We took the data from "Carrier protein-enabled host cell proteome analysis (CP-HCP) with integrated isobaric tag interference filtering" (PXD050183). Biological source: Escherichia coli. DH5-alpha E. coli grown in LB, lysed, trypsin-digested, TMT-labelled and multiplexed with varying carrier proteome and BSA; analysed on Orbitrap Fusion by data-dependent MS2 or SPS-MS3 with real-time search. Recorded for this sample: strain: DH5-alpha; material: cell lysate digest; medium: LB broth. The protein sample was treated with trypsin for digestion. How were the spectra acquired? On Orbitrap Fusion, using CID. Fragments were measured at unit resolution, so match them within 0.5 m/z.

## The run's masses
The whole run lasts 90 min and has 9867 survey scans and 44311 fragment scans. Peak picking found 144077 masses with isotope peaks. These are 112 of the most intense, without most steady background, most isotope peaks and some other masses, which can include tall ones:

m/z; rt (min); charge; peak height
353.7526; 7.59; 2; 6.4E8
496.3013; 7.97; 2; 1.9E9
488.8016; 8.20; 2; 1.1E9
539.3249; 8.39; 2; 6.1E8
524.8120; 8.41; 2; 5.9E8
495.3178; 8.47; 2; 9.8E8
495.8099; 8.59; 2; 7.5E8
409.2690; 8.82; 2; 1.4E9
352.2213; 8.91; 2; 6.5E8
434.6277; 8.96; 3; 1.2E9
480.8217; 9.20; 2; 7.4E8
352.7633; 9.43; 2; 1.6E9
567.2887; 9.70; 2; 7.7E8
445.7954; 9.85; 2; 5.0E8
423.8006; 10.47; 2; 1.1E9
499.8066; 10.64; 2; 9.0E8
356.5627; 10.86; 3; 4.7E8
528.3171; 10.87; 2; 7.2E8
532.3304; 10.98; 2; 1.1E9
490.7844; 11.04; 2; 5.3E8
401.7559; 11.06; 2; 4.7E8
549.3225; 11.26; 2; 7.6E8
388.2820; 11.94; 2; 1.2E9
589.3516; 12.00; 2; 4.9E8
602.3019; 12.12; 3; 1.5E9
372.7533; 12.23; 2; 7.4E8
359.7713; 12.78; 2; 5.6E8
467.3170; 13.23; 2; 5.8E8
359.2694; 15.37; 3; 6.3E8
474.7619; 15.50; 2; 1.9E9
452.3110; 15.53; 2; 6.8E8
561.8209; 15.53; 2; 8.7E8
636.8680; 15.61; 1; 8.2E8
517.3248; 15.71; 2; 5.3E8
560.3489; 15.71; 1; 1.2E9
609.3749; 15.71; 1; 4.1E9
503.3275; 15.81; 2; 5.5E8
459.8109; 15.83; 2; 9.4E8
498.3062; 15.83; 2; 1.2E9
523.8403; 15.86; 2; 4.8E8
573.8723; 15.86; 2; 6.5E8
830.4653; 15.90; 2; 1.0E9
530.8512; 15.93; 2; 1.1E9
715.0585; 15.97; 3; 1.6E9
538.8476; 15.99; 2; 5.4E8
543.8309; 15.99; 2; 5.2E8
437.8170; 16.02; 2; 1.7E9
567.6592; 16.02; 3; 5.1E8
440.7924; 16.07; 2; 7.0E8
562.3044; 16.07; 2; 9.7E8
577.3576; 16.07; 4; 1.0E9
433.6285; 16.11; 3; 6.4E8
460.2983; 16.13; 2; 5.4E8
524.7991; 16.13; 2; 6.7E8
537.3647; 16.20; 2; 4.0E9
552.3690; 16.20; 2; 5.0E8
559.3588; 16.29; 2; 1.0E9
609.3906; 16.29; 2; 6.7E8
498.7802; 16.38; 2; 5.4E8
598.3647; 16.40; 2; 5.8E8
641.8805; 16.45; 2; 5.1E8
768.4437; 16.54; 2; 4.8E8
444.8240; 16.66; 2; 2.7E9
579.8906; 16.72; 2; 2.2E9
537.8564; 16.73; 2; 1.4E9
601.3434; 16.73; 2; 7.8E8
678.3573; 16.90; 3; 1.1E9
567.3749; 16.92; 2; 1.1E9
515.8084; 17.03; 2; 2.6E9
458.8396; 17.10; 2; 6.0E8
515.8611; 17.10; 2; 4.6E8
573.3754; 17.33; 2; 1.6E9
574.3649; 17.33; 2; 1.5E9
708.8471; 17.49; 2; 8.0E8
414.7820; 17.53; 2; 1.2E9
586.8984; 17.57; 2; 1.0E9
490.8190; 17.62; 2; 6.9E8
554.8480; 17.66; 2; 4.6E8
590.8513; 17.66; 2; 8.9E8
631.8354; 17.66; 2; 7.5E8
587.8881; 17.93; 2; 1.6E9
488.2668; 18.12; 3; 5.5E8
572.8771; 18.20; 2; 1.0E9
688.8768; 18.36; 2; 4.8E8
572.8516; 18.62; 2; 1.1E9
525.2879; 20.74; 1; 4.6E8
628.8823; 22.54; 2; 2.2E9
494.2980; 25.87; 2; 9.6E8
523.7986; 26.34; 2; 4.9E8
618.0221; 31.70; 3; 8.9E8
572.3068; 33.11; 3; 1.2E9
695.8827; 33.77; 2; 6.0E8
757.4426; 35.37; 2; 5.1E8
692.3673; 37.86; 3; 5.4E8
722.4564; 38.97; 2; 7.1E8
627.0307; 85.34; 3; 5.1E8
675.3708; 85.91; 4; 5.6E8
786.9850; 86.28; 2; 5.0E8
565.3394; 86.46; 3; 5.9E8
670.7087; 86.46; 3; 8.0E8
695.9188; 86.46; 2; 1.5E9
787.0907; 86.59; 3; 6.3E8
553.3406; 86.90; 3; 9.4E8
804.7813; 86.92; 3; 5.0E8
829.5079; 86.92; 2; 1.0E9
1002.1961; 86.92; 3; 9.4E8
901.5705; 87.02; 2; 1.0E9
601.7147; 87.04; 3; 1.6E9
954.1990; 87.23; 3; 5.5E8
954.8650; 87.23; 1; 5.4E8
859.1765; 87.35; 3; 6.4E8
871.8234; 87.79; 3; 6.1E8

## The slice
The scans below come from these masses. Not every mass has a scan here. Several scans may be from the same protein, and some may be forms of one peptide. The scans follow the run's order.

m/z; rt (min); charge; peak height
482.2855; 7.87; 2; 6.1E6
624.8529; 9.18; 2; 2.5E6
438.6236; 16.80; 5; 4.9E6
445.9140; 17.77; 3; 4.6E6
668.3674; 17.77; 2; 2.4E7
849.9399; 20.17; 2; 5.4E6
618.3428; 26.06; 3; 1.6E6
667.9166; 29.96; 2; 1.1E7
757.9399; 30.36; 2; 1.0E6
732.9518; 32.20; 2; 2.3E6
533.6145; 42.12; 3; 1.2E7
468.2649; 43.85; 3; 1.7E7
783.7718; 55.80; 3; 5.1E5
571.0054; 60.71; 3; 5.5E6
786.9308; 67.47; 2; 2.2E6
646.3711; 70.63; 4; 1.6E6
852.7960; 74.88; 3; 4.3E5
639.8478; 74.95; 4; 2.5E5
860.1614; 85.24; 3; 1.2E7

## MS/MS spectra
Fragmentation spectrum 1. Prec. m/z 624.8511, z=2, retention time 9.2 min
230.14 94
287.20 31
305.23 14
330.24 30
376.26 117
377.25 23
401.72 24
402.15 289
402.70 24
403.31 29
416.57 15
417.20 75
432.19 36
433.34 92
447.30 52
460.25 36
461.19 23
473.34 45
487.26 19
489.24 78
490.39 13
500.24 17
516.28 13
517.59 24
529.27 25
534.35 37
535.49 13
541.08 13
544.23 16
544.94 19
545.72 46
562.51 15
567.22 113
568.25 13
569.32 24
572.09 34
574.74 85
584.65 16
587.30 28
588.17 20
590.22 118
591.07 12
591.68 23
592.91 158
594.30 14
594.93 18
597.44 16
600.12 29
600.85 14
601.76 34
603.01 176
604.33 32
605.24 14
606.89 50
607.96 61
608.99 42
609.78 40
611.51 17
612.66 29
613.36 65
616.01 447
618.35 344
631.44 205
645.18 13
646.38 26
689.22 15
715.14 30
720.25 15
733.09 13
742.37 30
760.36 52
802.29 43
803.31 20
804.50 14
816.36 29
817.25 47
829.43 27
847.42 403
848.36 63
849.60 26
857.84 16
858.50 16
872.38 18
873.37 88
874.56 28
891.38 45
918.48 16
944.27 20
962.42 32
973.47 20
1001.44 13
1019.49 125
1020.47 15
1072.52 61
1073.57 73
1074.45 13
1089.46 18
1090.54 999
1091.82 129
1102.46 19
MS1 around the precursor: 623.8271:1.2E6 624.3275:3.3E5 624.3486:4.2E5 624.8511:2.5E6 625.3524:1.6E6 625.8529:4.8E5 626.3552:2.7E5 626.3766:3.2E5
Best match: [+229.1629]-GDSEPTGK[+229.1629]
Confidence: high
From: HTH-type transcriptional regulator DicA (dicA, P06966)
Annotation: 287.20 (b1), 376.26 (y1), 377.25 (y1 M+1), 402.15 (b2), 433.34 (y2), 489.24 (b3), 490.39 (b3 M+1), 534.35 (y3), 535.49 (y3 M+1), 590.22 (a4), 613.36 (y4-18), 616.01 (parent-18^2), 618.35 (b4), 631.44 (y4), 742.37 (y5-18), 760.36 (y5), 816.36 (b6), 829.43 (y6-18), 847.42 (y6), 848.36 (y6 M+1), 873.37 (b7), 874.56 (b7 M+1), 962.42 (y7)

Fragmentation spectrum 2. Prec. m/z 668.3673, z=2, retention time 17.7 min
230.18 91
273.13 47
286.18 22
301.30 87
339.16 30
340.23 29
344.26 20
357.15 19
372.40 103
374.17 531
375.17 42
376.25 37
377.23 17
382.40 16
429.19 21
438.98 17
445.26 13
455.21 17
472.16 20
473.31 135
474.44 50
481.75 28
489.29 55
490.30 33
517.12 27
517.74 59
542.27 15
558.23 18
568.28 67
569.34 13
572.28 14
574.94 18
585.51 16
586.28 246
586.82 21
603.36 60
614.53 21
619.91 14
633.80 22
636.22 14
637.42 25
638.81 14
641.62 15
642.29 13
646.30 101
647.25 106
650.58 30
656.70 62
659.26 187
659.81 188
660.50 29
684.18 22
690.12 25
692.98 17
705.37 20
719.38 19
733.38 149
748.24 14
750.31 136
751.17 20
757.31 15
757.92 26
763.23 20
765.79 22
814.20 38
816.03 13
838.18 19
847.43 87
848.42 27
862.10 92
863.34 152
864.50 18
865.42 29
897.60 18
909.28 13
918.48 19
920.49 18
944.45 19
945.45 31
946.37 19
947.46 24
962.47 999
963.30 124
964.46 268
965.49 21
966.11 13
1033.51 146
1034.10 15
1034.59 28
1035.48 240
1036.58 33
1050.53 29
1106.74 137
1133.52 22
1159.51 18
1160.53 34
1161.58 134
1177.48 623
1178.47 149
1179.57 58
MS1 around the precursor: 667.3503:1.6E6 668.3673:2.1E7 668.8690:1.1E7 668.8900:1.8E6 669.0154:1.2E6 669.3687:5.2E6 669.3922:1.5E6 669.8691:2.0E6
Best match: [+229.1629]-AATLFNDAQR
Confidence: high
From: Aminomethyltransferase (gcvT, P27248)
Annotation: 273.13 (a1), 286.18 (y2-17), 301.30 (b1), 344.26 (a2), 372.40 (b2), 374.17 (y3), 375.17 (y3 M+1), 472.16 (y4-17), 473.31 (b3), 474.44 (b3 M+1), 489.29 (y4), 568.28 (b4-18), 569.34 (b4-18 M+1), 586.28 (b4), 603.36 (y5), 659.26 (parent-18^2), 705.37 (a5), 733.38 (b5), 750.31 (y6), 751.17 (y6 M+1), 847.43 (b6), 848.42 (b6 M+1), 863.34 (y7), 864.50 (y7 M+1), 945.45 (b7-17), 947.46 (y8-17), 962.47 (b7), 963.30 (b7 M+1), 964.46 (y8), 965.49 (y8 M+1), 1033.51 (b8), 1035.48 (y9), 1036.58 (y9 M+1), 1161.58 (b9)

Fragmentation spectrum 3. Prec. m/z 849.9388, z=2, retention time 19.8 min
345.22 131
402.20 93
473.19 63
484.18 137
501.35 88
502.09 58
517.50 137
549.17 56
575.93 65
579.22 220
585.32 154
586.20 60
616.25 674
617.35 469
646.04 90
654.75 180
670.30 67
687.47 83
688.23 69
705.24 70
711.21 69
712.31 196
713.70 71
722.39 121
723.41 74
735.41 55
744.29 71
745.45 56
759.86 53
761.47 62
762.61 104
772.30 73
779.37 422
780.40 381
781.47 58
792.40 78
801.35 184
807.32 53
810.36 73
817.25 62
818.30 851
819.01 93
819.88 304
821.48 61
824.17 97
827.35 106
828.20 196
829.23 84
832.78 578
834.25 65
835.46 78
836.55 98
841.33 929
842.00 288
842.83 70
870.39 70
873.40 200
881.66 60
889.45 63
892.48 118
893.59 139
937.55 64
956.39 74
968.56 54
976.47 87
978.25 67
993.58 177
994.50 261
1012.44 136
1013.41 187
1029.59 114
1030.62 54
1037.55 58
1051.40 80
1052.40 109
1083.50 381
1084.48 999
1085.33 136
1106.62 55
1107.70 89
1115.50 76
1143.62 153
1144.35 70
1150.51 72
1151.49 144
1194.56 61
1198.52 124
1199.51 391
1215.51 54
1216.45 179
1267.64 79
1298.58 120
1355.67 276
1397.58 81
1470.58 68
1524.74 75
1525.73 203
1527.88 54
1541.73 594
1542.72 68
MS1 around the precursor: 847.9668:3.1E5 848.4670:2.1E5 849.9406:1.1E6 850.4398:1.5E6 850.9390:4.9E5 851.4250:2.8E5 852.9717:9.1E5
Best match: [+229.1629]-DGVDAGGSYVFVQR
Confidence: high
From: Dye-decolorizing peroxidase YfeX (yfeX, Q8XBI9)
Annotation: 345.22 (b1), 402.20 (b2 or y3), 473.19 (a3), 501.35 (b3), 549.17 (y4), 616.25 (b4), 687.47 (b5), 744.29 (b6), 801.35 (b7), 841.33 (parent-18^2), 870.39 (b8-18), 937.55 (y8-18), 994.50 (y9-18), 1012.44 (y9), 1051.40 (b9), 1083.50 (y10), 1150.51 (b10), 1198.52 (y11), 1524.74 (b13)

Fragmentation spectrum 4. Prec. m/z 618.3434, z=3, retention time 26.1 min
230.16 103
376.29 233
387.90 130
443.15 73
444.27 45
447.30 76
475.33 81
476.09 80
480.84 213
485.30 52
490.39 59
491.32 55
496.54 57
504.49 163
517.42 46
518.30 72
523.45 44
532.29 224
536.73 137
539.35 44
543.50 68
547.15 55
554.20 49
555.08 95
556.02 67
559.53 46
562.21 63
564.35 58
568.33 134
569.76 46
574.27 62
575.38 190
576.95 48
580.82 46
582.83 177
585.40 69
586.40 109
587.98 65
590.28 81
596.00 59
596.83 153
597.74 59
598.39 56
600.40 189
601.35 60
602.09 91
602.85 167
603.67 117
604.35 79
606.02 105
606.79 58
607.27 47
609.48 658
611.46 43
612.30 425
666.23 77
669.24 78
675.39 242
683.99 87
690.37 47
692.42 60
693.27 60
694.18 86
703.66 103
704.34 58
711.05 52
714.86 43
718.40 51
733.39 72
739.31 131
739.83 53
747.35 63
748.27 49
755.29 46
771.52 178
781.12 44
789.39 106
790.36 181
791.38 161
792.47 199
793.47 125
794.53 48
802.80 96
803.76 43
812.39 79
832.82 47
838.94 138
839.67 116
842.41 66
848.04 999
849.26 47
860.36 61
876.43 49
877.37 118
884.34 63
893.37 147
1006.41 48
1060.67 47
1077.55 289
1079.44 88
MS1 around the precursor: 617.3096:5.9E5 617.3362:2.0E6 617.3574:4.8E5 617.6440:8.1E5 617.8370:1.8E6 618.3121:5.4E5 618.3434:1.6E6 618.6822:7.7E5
Best match: unknown

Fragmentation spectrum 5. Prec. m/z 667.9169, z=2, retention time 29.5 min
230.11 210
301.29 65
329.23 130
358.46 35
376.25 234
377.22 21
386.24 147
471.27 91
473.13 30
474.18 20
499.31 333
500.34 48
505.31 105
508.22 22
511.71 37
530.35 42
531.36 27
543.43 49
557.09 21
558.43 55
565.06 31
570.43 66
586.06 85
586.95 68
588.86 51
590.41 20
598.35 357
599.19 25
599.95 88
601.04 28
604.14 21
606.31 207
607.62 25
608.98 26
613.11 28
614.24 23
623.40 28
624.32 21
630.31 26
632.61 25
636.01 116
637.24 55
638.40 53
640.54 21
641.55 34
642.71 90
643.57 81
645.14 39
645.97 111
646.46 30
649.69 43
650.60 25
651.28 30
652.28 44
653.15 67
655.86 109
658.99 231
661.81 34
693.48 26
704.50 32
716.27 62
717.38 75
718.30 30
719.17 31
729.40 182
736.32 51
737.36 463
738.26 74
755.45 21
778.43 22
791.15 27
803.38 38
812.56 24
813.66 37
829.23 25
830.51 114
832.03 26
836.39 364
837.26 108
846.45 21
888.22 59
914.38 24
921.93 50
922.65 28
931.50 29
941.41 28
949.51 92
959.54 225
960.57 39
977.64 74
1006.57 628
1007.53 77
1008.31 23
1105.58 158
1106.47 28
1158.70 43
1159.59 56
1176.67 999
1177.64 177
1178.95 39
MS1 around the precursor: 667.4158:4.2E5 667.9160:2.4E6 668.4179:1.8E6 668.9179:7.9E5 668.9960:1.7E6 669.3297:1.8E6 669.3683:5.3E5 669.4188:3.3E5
Best match: [+229.1629]-VGLVMTEK[+229.1629]
Confidence: high
From: Aminomethyltransferase (gcvT, P27248)
Annotation: 301.29 (a1), 329.23 (b1), 376.25 (y1), 377.22 (y1 M+1), 386.24 (b2), 471.27 (a3), 499.31 (b3), 500.34 (b3 M+1), 505.31 (y2), 570.43 (a4), 598.35 (b4), 599.19 (b4 M+1), 606.31 (y3), 658.99 (parent-18^2), 729.40 (b5), 737.36 (y4), 738.26 (y4 M+1), 830.51 (b6), 836.39 (y5), 837.26 (y5 M+1), 941.41 (b7-18), 949.51 (y6), 959.54 (b7), 960.57 (b7 M+1), 1006.57 (y7), 1007.53 (y7 M+1)

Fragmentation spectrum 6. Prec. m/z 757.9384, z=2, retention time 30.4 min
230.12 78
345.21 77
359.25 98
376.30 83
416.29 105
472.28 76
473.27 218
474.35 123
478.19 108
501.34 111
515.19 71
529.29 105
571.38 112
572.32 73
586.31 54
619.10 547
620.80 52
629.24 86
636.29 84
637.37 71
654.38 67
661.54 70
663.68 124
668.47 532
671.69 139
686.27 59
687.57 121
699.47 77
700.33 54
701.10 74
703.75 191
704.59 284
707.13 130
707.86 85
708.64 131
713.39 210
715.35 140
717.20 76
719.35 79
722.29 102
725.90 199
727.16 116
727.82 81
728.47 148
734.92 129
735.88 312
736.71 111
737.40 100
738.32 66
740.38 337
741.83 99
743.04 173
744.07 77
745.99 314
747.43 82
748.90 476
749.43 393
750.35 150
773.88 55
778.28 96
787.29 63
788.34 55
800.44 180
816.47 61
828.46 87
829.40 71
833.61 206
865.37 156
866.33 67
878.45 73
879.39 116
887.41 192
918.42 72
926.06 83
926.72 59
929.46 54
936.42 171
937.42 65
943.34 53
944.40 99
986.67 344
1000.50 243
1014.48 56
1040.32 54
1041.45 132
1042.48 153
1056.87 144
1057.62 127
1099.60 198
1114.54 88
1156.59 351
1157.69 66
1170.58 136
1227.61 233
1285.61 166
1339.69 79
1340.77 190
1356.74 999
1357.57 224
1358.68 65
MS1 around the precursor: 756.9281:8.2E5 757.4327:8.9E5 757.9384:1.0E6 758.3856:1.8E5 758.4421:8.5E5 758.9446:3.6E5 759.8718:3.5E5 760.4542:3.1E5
Best match: [+229.1629]-EGIGETAIVQIR
Confidence: high
From: Aminomethyltransferase (gcvT, P27248)
Annotation: 359.25 (b1), 416.29 (y3 or b2), 501.34 (a3), 515.19 (y4), 529.29 (b3), 586.31 (b4), 699.47 (y6), 715.35 (b5), 748.90 (parent-18^2), 800.44 (y7), 816.47 (b6), 887.41 (b7), 929.46 (y8), 986.67 (y9), 1000.50 (b8), 1099.60 (y10 or b9), 1156.59 (y11), 1157.69 (y11 M+1), 1227.61 (b10), 1340.77 (b11)

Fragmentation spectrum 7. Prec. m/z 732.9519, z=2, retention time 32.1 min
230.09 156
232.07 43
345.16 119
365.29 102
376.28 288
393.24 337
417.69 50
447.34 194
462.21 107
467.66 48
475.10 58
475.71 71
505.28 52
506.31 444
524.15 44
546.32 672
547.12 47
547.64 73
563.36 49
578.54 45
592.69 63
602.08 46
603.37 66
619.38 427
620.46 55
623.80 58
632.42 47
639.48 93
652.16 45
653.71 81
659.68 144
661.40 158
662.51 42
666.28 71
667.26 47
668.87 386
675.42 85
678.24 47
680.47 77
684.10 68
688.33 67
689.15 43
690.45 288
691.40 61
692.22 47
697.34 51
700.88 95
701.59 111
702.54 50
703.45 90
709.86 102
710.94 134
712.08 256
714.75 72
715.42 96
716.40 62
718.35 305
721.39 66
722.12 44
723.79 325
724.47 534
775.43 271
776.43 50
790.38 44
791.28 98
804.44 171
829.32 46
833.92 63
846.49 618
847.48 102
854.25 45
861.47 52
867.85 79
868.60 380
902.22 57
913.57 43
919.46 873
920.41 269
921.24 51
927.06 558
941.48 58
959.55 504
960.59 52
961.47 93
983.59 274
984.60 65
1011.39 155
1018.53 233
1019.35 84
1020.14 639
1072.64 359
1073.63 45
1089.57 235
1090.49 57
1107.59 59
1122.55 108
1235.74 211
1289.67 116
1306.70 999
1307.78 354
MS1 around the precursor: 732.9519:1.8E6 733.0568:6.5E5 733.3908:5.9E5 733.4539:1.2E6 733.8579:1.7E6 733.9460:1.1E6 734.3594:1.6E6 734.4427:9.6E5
Best match: [+229.1629]-YLLANDVAK[+229.1629]
Confidence: high
From: Aminomethyltransferase (gcvT, P27248)
Annotation: 365.29 (a1), 376.28 (y1), 393.24 (b1), 447.34 (y2), 506.31 (b2), 546.32 (y3), 619.38 (b3), 620.46 (b3 M+1), 661.40 (y4), 690.45 (b4), 691.40 (b4 M+1), 723.79 (parent-18^2), 775.43 (y5), 804.44 (b5), 846.49 (y6), 847.48 (y6 M+1), 919.46 (b6), 920.41 (b6 M+1), 941.48 (y7-18), 959.55 (y7), 960.59 (y7 M+1), 1018.53 (b7), 1019.35 (b7 M+1), 1072.64 (y8), 1073.63 (y8 M+1), 1089.57 (b8), 1090.49 (b8 M+1)

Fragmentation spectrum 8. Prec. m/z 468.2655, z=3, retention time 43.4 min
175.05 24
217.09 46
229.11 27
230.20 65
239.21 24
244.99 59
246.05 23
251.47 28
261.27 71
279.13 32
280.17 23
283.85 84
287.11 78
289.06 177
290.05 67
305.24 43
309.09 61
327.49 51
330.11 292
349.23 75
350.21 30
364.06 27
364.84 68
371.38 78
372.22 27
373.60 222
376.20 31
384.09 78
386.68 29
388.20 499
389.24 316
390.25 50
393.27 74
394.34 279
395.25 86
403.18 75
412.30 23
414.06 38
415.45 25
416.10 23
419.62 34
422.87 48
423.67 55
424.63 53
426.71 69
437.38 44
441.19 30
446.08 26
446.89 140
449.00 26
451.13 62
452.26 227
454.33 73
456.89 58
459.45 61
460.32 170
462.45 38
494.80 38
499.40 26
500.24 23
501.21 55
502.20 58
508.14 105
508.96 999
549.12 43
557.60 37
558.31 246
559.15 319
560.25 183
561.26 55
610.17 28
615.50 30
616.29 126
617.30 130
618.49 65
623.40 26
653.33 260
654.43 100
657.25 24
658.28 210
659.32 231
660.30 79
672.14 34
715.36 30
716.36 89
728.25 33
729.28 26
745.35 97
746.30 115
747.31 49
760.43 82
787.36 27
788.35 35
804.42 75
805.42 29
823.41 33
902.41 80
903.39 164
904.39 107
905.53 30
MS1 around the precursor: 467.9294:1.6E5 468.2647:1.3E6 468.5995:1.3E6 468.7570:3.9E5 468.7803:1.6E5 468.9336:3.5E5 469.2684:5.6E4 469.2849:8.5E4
Best match: unidentified

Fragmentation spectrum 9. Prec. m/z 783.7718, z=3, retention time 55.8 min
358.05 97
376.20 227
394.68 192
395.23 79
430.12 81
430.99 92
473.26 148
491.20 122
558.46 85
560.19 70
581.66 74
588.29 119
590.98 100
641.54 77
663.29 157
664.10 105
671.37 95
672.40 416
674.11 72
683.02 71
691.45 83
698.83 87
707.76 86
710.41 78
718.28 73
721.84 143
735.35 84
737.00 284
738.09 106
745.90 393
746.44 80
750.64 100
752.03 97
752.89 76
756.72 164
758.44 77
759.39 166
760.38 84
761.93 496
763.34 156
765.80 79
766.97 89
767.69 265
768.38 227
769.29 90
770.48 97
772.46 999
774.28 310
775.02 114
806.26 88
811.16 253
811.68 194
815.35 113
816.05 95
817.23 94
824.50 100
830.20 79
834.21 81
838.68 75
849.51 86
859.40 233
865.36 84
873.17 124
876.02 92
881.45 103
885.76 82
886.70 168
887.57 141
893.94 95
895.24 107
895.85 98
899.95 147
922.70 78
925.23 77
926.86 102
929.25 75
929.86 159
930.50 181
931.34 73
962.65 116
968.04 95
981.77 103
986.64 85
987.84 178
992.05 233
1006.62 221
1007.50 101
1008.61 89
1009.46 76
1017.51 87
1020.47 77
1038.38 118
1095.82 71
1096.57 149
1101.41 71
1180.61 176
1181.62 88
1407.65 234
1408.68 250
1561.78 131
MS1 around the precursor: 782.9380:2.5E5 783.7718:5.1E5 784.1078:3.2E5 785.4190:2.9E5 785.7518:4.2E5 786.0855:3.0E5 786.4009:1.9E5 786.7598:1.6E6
Best match: FTK[+229.1629]PVTGGYYFAPSLDK[+229.1629]
Confidence: high
From: Dye-decolorizing peroxidase YfeX (yfeX, Q8XBI9)
Annotation: 376.20 (y1), 473.26 (y2-18), 491.20 (y2), 588.29 (b3-18), 590.98 (b9^2), 672.40 (b10^2), 691.45 (y4), 737.00 (b11-18^2), 745.90 (b11^2), 770.48 (y5-18), 772.46 (b12-18^2), 774.28 (y12^2), 830.20 (b13^2), 859.40 (y6), 929.86 (b15^2), 987.84 (b16^2), 1006.62 (y7), 1007.50 (y7 M+1), 1017.51 (b8), 1101.41 (y16^2), 1180.61 (b9), 1181.62 (b9 M+1), 1561.78 (b12)

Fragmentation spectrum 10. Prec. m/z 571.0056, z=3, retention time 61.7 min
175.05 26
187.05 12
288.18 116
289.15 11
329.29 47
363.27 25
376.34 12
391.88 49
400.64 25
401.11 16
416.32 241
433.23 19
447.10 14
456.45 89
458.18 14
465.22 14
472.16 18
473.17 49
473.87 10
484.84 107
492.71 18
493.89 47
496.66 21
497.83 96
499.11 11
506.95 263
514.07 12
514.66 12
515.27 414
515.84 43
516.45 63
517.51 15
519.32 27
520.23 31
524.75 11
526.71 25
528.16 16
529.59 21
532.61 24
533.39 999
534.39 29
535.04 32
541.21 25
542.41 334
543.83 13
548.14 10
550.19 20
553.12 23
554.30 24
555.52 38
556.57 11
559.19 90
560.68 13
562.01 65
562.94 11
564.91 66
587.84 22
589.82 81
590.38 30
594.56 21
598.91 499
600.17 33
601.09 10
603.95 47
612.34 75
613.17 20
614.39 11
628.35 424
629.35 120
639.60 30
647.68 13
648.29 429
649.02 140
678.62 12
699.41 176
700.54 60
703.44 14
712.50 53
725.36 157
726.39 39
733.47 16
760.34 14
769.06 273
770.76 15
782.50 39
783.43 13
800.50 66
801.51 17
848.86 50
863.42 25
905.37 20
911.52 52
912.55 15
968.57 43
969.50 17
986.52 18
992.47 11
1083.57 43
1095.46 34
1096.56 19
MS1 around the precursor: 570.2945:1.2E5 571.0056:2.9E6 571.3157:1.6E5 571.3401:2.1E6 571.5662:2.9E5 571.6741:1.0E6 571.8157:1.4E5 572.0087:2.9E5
Relative to scan 6, this peptide measures about 196.13 Da heavier. Shared peaks include that scan's y4, y6 and y7. Moved by the same mass: scan 6's b3 to 725.36 (b5 here), b5 to 911.52 (b7 here), b7 to 1083.57 (b9 here).
Best match: [+229.1629]-VPEGIGETAIVQIR
Confidence: high
From: Aminomethyltransferase (gcvT, P27248)
Annotation: 175.05 (y1), 288.18 (y2), 329.29 (b1), 400.64 (y7^2), 416.32 (y3), 456.45 (b7^2 or y8-18^2), 484.84 (y9-18^2), 493.89 (y9^2), 497.83 (b8-18^2), 506.95 (b8^2), 515.27 (y4), 533.39 (b9-18^2), 542.41 (b9^2), 589.82 (b10-18^2), 598.91 (b10^2), 612.34 (b4), 613.17 (b4 M+1), 628.35 (y5), 629.35 (y5 M+1), 648.29 (b11^2), 699.41 (y6), 700.54 (y6 M+1), 712.50 (b12^2), 725.36 (b5), 726.39 (b5 M+1), 769.06 (b13^2), 800.50 (y7), 801.51 (y7 M+1), 911.52 (b7), 912.55 (b7 M+1), 968.57 (y9-18), 969.50 (y9-18 M+1), 1083.57 (b9)

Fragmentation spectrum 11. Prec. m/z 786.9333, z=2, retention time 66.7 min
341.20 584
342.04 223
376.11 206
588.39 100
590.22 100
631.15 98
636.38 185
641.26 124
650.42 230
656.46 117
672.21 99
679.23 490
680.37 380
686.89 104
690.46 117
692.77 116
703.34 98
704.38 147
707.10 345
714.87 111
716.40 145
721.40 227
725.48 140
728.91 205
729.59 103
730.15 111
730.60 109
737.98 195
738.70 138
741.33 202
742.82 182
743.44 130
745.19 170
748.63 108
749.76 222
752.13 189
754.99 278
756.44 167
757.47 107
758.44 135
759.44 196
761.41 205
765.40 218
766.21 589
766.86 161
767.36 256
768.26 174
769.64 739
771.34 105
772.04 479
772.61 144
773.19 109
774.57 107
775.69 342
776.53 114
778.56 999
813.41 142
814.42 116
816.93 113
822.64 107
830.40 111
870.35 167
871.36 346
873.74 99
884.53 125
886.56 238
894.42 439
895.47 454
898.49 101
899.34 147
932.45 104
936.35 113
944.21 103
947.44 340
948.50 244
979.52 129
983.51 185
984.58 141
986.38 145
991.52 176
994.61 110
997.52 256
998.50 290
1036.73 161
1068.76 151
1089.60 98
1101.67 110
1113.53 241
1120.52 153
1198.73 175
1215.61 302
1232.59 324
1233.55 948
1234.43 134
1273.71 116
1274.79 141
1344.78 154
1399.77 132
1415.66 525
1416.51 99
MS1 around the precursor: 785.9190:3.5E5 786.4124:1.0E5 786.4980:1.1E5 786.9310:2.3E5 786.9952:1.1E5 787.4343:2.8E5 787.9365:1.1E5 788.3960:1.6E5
Best match: not identified

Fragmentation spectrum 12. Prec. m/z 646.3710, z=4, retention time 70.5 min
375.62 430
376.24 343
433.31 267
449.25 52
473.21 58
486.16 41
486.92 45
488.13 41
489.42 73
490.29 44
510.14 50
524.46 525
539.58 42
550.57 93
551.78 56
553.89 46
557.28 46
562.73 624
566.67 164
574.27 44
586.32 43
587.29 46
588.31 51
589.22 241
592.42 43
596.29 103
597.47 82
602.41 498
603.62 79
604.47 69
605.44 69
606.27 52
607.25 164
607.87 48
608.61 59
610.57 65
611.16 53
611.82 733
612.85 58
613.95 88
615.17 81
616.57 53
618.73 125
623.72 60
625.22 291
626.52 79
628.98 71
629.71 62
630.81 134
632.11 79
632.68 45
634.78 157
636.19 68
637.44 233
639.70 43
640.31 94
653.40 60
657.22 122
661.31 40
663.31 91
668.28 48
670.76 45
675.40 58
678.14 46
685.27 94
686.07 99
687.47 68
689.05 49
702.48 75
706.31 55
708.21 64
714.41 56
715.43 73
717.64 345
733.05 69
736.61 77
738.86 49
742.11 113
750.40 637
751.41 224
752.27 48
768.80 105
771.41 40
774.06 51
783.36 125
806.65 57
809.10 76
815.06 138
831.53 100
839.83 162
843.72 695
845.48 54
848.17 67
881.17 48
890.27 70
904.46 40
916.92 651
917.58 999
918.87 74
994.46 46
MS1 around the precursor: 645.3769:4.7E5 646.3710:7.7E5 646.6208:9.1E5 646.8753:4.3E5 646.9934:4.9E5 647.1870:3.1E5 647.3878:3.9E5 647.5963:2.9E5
Best match: [+229.1629]-ALSGGVGAEELK[+229.1629]DFPGYGK[+229.1629]
Confidence: high
From: Dye-decolorizing peroxidase YfeX (yfeX, Q8XBI9)
Annotation: 375.62 (y5^2), 376.24 (y1), 433.31 (y2), 596.29 (y3), 607.25 (b11^2), 653.40 (y4), 714.41 (b6), 742.11 (y9^2), 750.40 (y5), 751.41 (y5 M+1), 771.41 (b7), 843.72 (b13^2), 916.92 (b14^2)

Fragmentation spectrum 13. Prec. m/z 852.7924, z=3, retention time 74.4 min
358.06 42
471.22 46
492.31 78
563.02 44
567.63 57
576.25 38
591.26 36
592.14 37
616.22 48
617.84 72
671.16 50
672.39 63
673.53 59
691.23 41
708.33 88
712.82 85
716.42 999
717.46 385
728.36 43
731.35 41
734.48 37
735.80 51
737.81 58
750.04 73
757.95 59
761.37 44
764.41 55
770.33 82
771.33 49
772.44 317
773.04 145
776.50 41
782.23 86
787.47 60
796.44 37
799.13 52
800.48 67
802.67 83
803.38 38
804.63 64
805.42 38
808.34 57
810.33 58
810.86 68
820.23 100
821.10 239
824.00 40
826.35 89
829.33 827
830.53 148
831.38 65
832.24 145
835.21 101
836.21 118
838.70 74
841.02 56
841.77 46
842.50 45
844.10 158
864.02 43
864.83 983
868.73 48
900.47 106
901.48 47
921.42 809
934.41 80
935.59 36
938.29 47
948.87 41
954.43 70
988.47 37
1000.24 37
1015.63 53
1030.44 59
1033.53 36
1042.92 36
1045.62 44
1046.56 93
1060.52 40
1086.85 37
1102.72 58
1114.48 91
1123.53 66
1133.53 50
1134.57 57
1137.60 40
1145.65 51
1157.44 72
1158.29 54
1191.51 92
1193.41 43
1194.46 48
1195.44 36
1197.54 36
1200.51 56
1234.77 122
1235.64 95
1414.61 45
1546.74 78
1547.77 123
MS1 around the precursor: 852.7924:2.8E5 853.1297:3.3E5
Best match: [+229.1629]-IATTGYTGEAGYEIALPNEK[+229.1629]
Confidence: high
From: Aminomethyltransferase (gcvT, P27248)
Annotation: 616.22 (b4), 708.33 (y11-18^2 or b12^2), 716.42 (y4), 772.44 (b13^2), 782.23 (y12^2), 810.33 (y13^2), 820.23 (b14-18^2 or b14-17^2), 829.33 (y5), 836.21 (b6), 864.83 (b15^2), 900.47 (y6), 901.48 (y6 M+1), 921.42 (b16^2), 1123.53 (b9), 1194.46 (b10), 1195.44 (b10 M+1), 1414.61 (b12)

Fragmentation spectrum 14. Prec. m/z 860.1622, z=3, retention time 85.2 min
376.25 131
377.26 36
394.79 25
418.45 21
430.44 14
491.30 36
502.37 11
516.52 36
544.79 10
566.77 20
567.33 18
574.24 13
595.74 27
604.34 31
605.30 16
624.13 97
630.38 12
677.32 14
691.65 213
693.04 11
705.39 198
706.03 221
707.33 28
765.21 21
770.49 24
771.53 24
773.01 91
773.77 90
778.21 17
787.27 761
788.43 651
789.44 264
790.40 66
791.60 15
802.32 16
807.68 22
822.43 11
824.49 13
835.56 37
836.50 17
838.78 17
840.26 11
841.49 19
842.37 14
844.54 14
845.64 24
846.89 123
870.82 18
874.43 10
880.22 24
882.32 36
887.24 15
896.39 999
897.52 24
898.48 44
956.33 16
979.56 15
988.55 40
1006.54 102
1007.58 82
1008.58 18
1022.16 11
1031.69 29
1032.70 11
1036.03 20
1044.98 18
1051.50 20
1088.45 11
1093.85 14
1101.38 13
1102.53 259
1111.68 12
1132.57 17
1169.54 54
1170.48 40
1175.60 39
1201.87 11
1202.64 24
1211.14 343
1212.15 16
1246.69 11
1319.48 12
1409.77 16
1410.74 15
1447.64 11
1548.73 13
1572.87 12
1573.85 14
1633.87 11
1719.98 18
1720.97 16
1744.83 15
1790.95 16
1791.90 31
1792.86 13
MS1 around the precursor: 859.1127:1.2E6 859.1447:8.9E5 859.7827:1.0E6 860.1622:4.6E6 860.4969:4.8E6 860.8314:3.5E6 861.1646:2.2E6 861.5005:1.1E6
Against scan 9, the neutral mass is about 229.17 Da heavier. Recurring here: that scan's y1, y2 and y7. Shifted by that mass, divided by the ion's charge: that scan's b9^2 to 705.39, b10^2 to 787.27, b16^2 to 1102.53.
Best match: [+229.1629]-FTK[+229.1629]PVTGGYYFAPSLDK[+229.1629]
Confidence: high
From: Dye-decolorizing peroxidase YfeX (yfeX, Q8XBI9)
Annotation: 376.25 (y1), 394.79 (y5^2), 418.45 (b3^2), 491.30 (y2), 516.52 (b5^2), 604.34 (y3), 605.30 (y3 M+1), 624.13 (b8^2), 705.39 (b9^2), 770.49 (y5-18), 787.27 (b10^2), 788.43 (y5), 789.44 (y5 M+1), 835.56 (b3), 836.50 (b3 M+1), 896.39 (b12^2), 1006.54 (y7), 1007.58 (y7 M+1), 1031.69 (b5), 1032.70 (b5 M+1), 1102.53 (b16^2), 1169.54 (y8), 1170.48 (y8 M+1), 1572.87 (b10), 1573.85 (b10 M+1)

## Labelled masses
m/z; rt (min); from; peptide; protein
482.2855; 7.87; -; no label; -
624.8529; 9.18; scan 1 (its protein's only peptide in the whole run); [+229.1629]-GDSEPTGK[+229.1629]; dicA (rests on one peptide)
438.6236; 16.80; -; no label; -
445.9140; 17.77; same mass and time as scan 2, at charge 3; [+229.1629]-AATLFNDAQR; gcvT
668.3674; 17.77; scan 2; [+229.1629]-AATLFNDAQR; gcvT
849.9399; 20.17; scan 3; [+229.1629]-DGVDAGGSYVFVQR; yfeX
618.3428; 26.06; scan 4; no label; -
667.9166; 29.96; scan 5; [+229.1629]-VGLVMTEK[+229.1629]; gcvT
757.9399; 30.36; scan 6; [+229.1629]-EGIGETAIVQIR; gcvT
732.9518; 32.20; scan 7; [+229.1629]-YLLANDVAK[+229.1629]; gcvT
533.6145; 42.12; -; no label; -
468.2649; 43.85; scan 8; no label; -
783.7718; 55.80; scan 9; FTK[+229.1629]PVTGGYYFAPSLDK[+229.1629]; yfeX
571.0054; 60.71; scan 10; [+229.1629]-VPEGIGETAIVQIR; gcvT
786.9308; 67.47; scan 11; no label; -
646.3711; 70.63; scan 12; [+229.1629]-ALSGGVGAEELK[+229.1629]DFPGYGK[+229.1629]; yfeX
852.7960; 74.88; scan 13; [+229.1629]-IATTGYTGEAGYEIALPNEK[+229.1629]; gcvT
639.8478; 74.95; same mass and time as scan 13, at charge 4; [+229.1629]-IATTGYTGEAGYEIALPNEK[+229.1629]; gcvT
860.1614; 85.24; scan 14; [+229.1629]-FTK[+229.1629]PVTGGYYFAPSLDK[+229.1629]; yfeX

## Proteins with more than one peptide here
- Scans 2, 5, 6, 7, 10 and 13: 6 peptides of Aminomethyltransferase (gcvT, P27248). These scans cover residues 68-76, 156-165, 184-203, 282-289 and 330-343 of its 364 residues.
- Scans 3, 9, 12 and 14: 3 peptides of Dye-decolorizing peroxidase YfeX (yfeX, Q8XBI9). These scans cover residues 66-84, 162-175 and 279-295 of its 299 residues.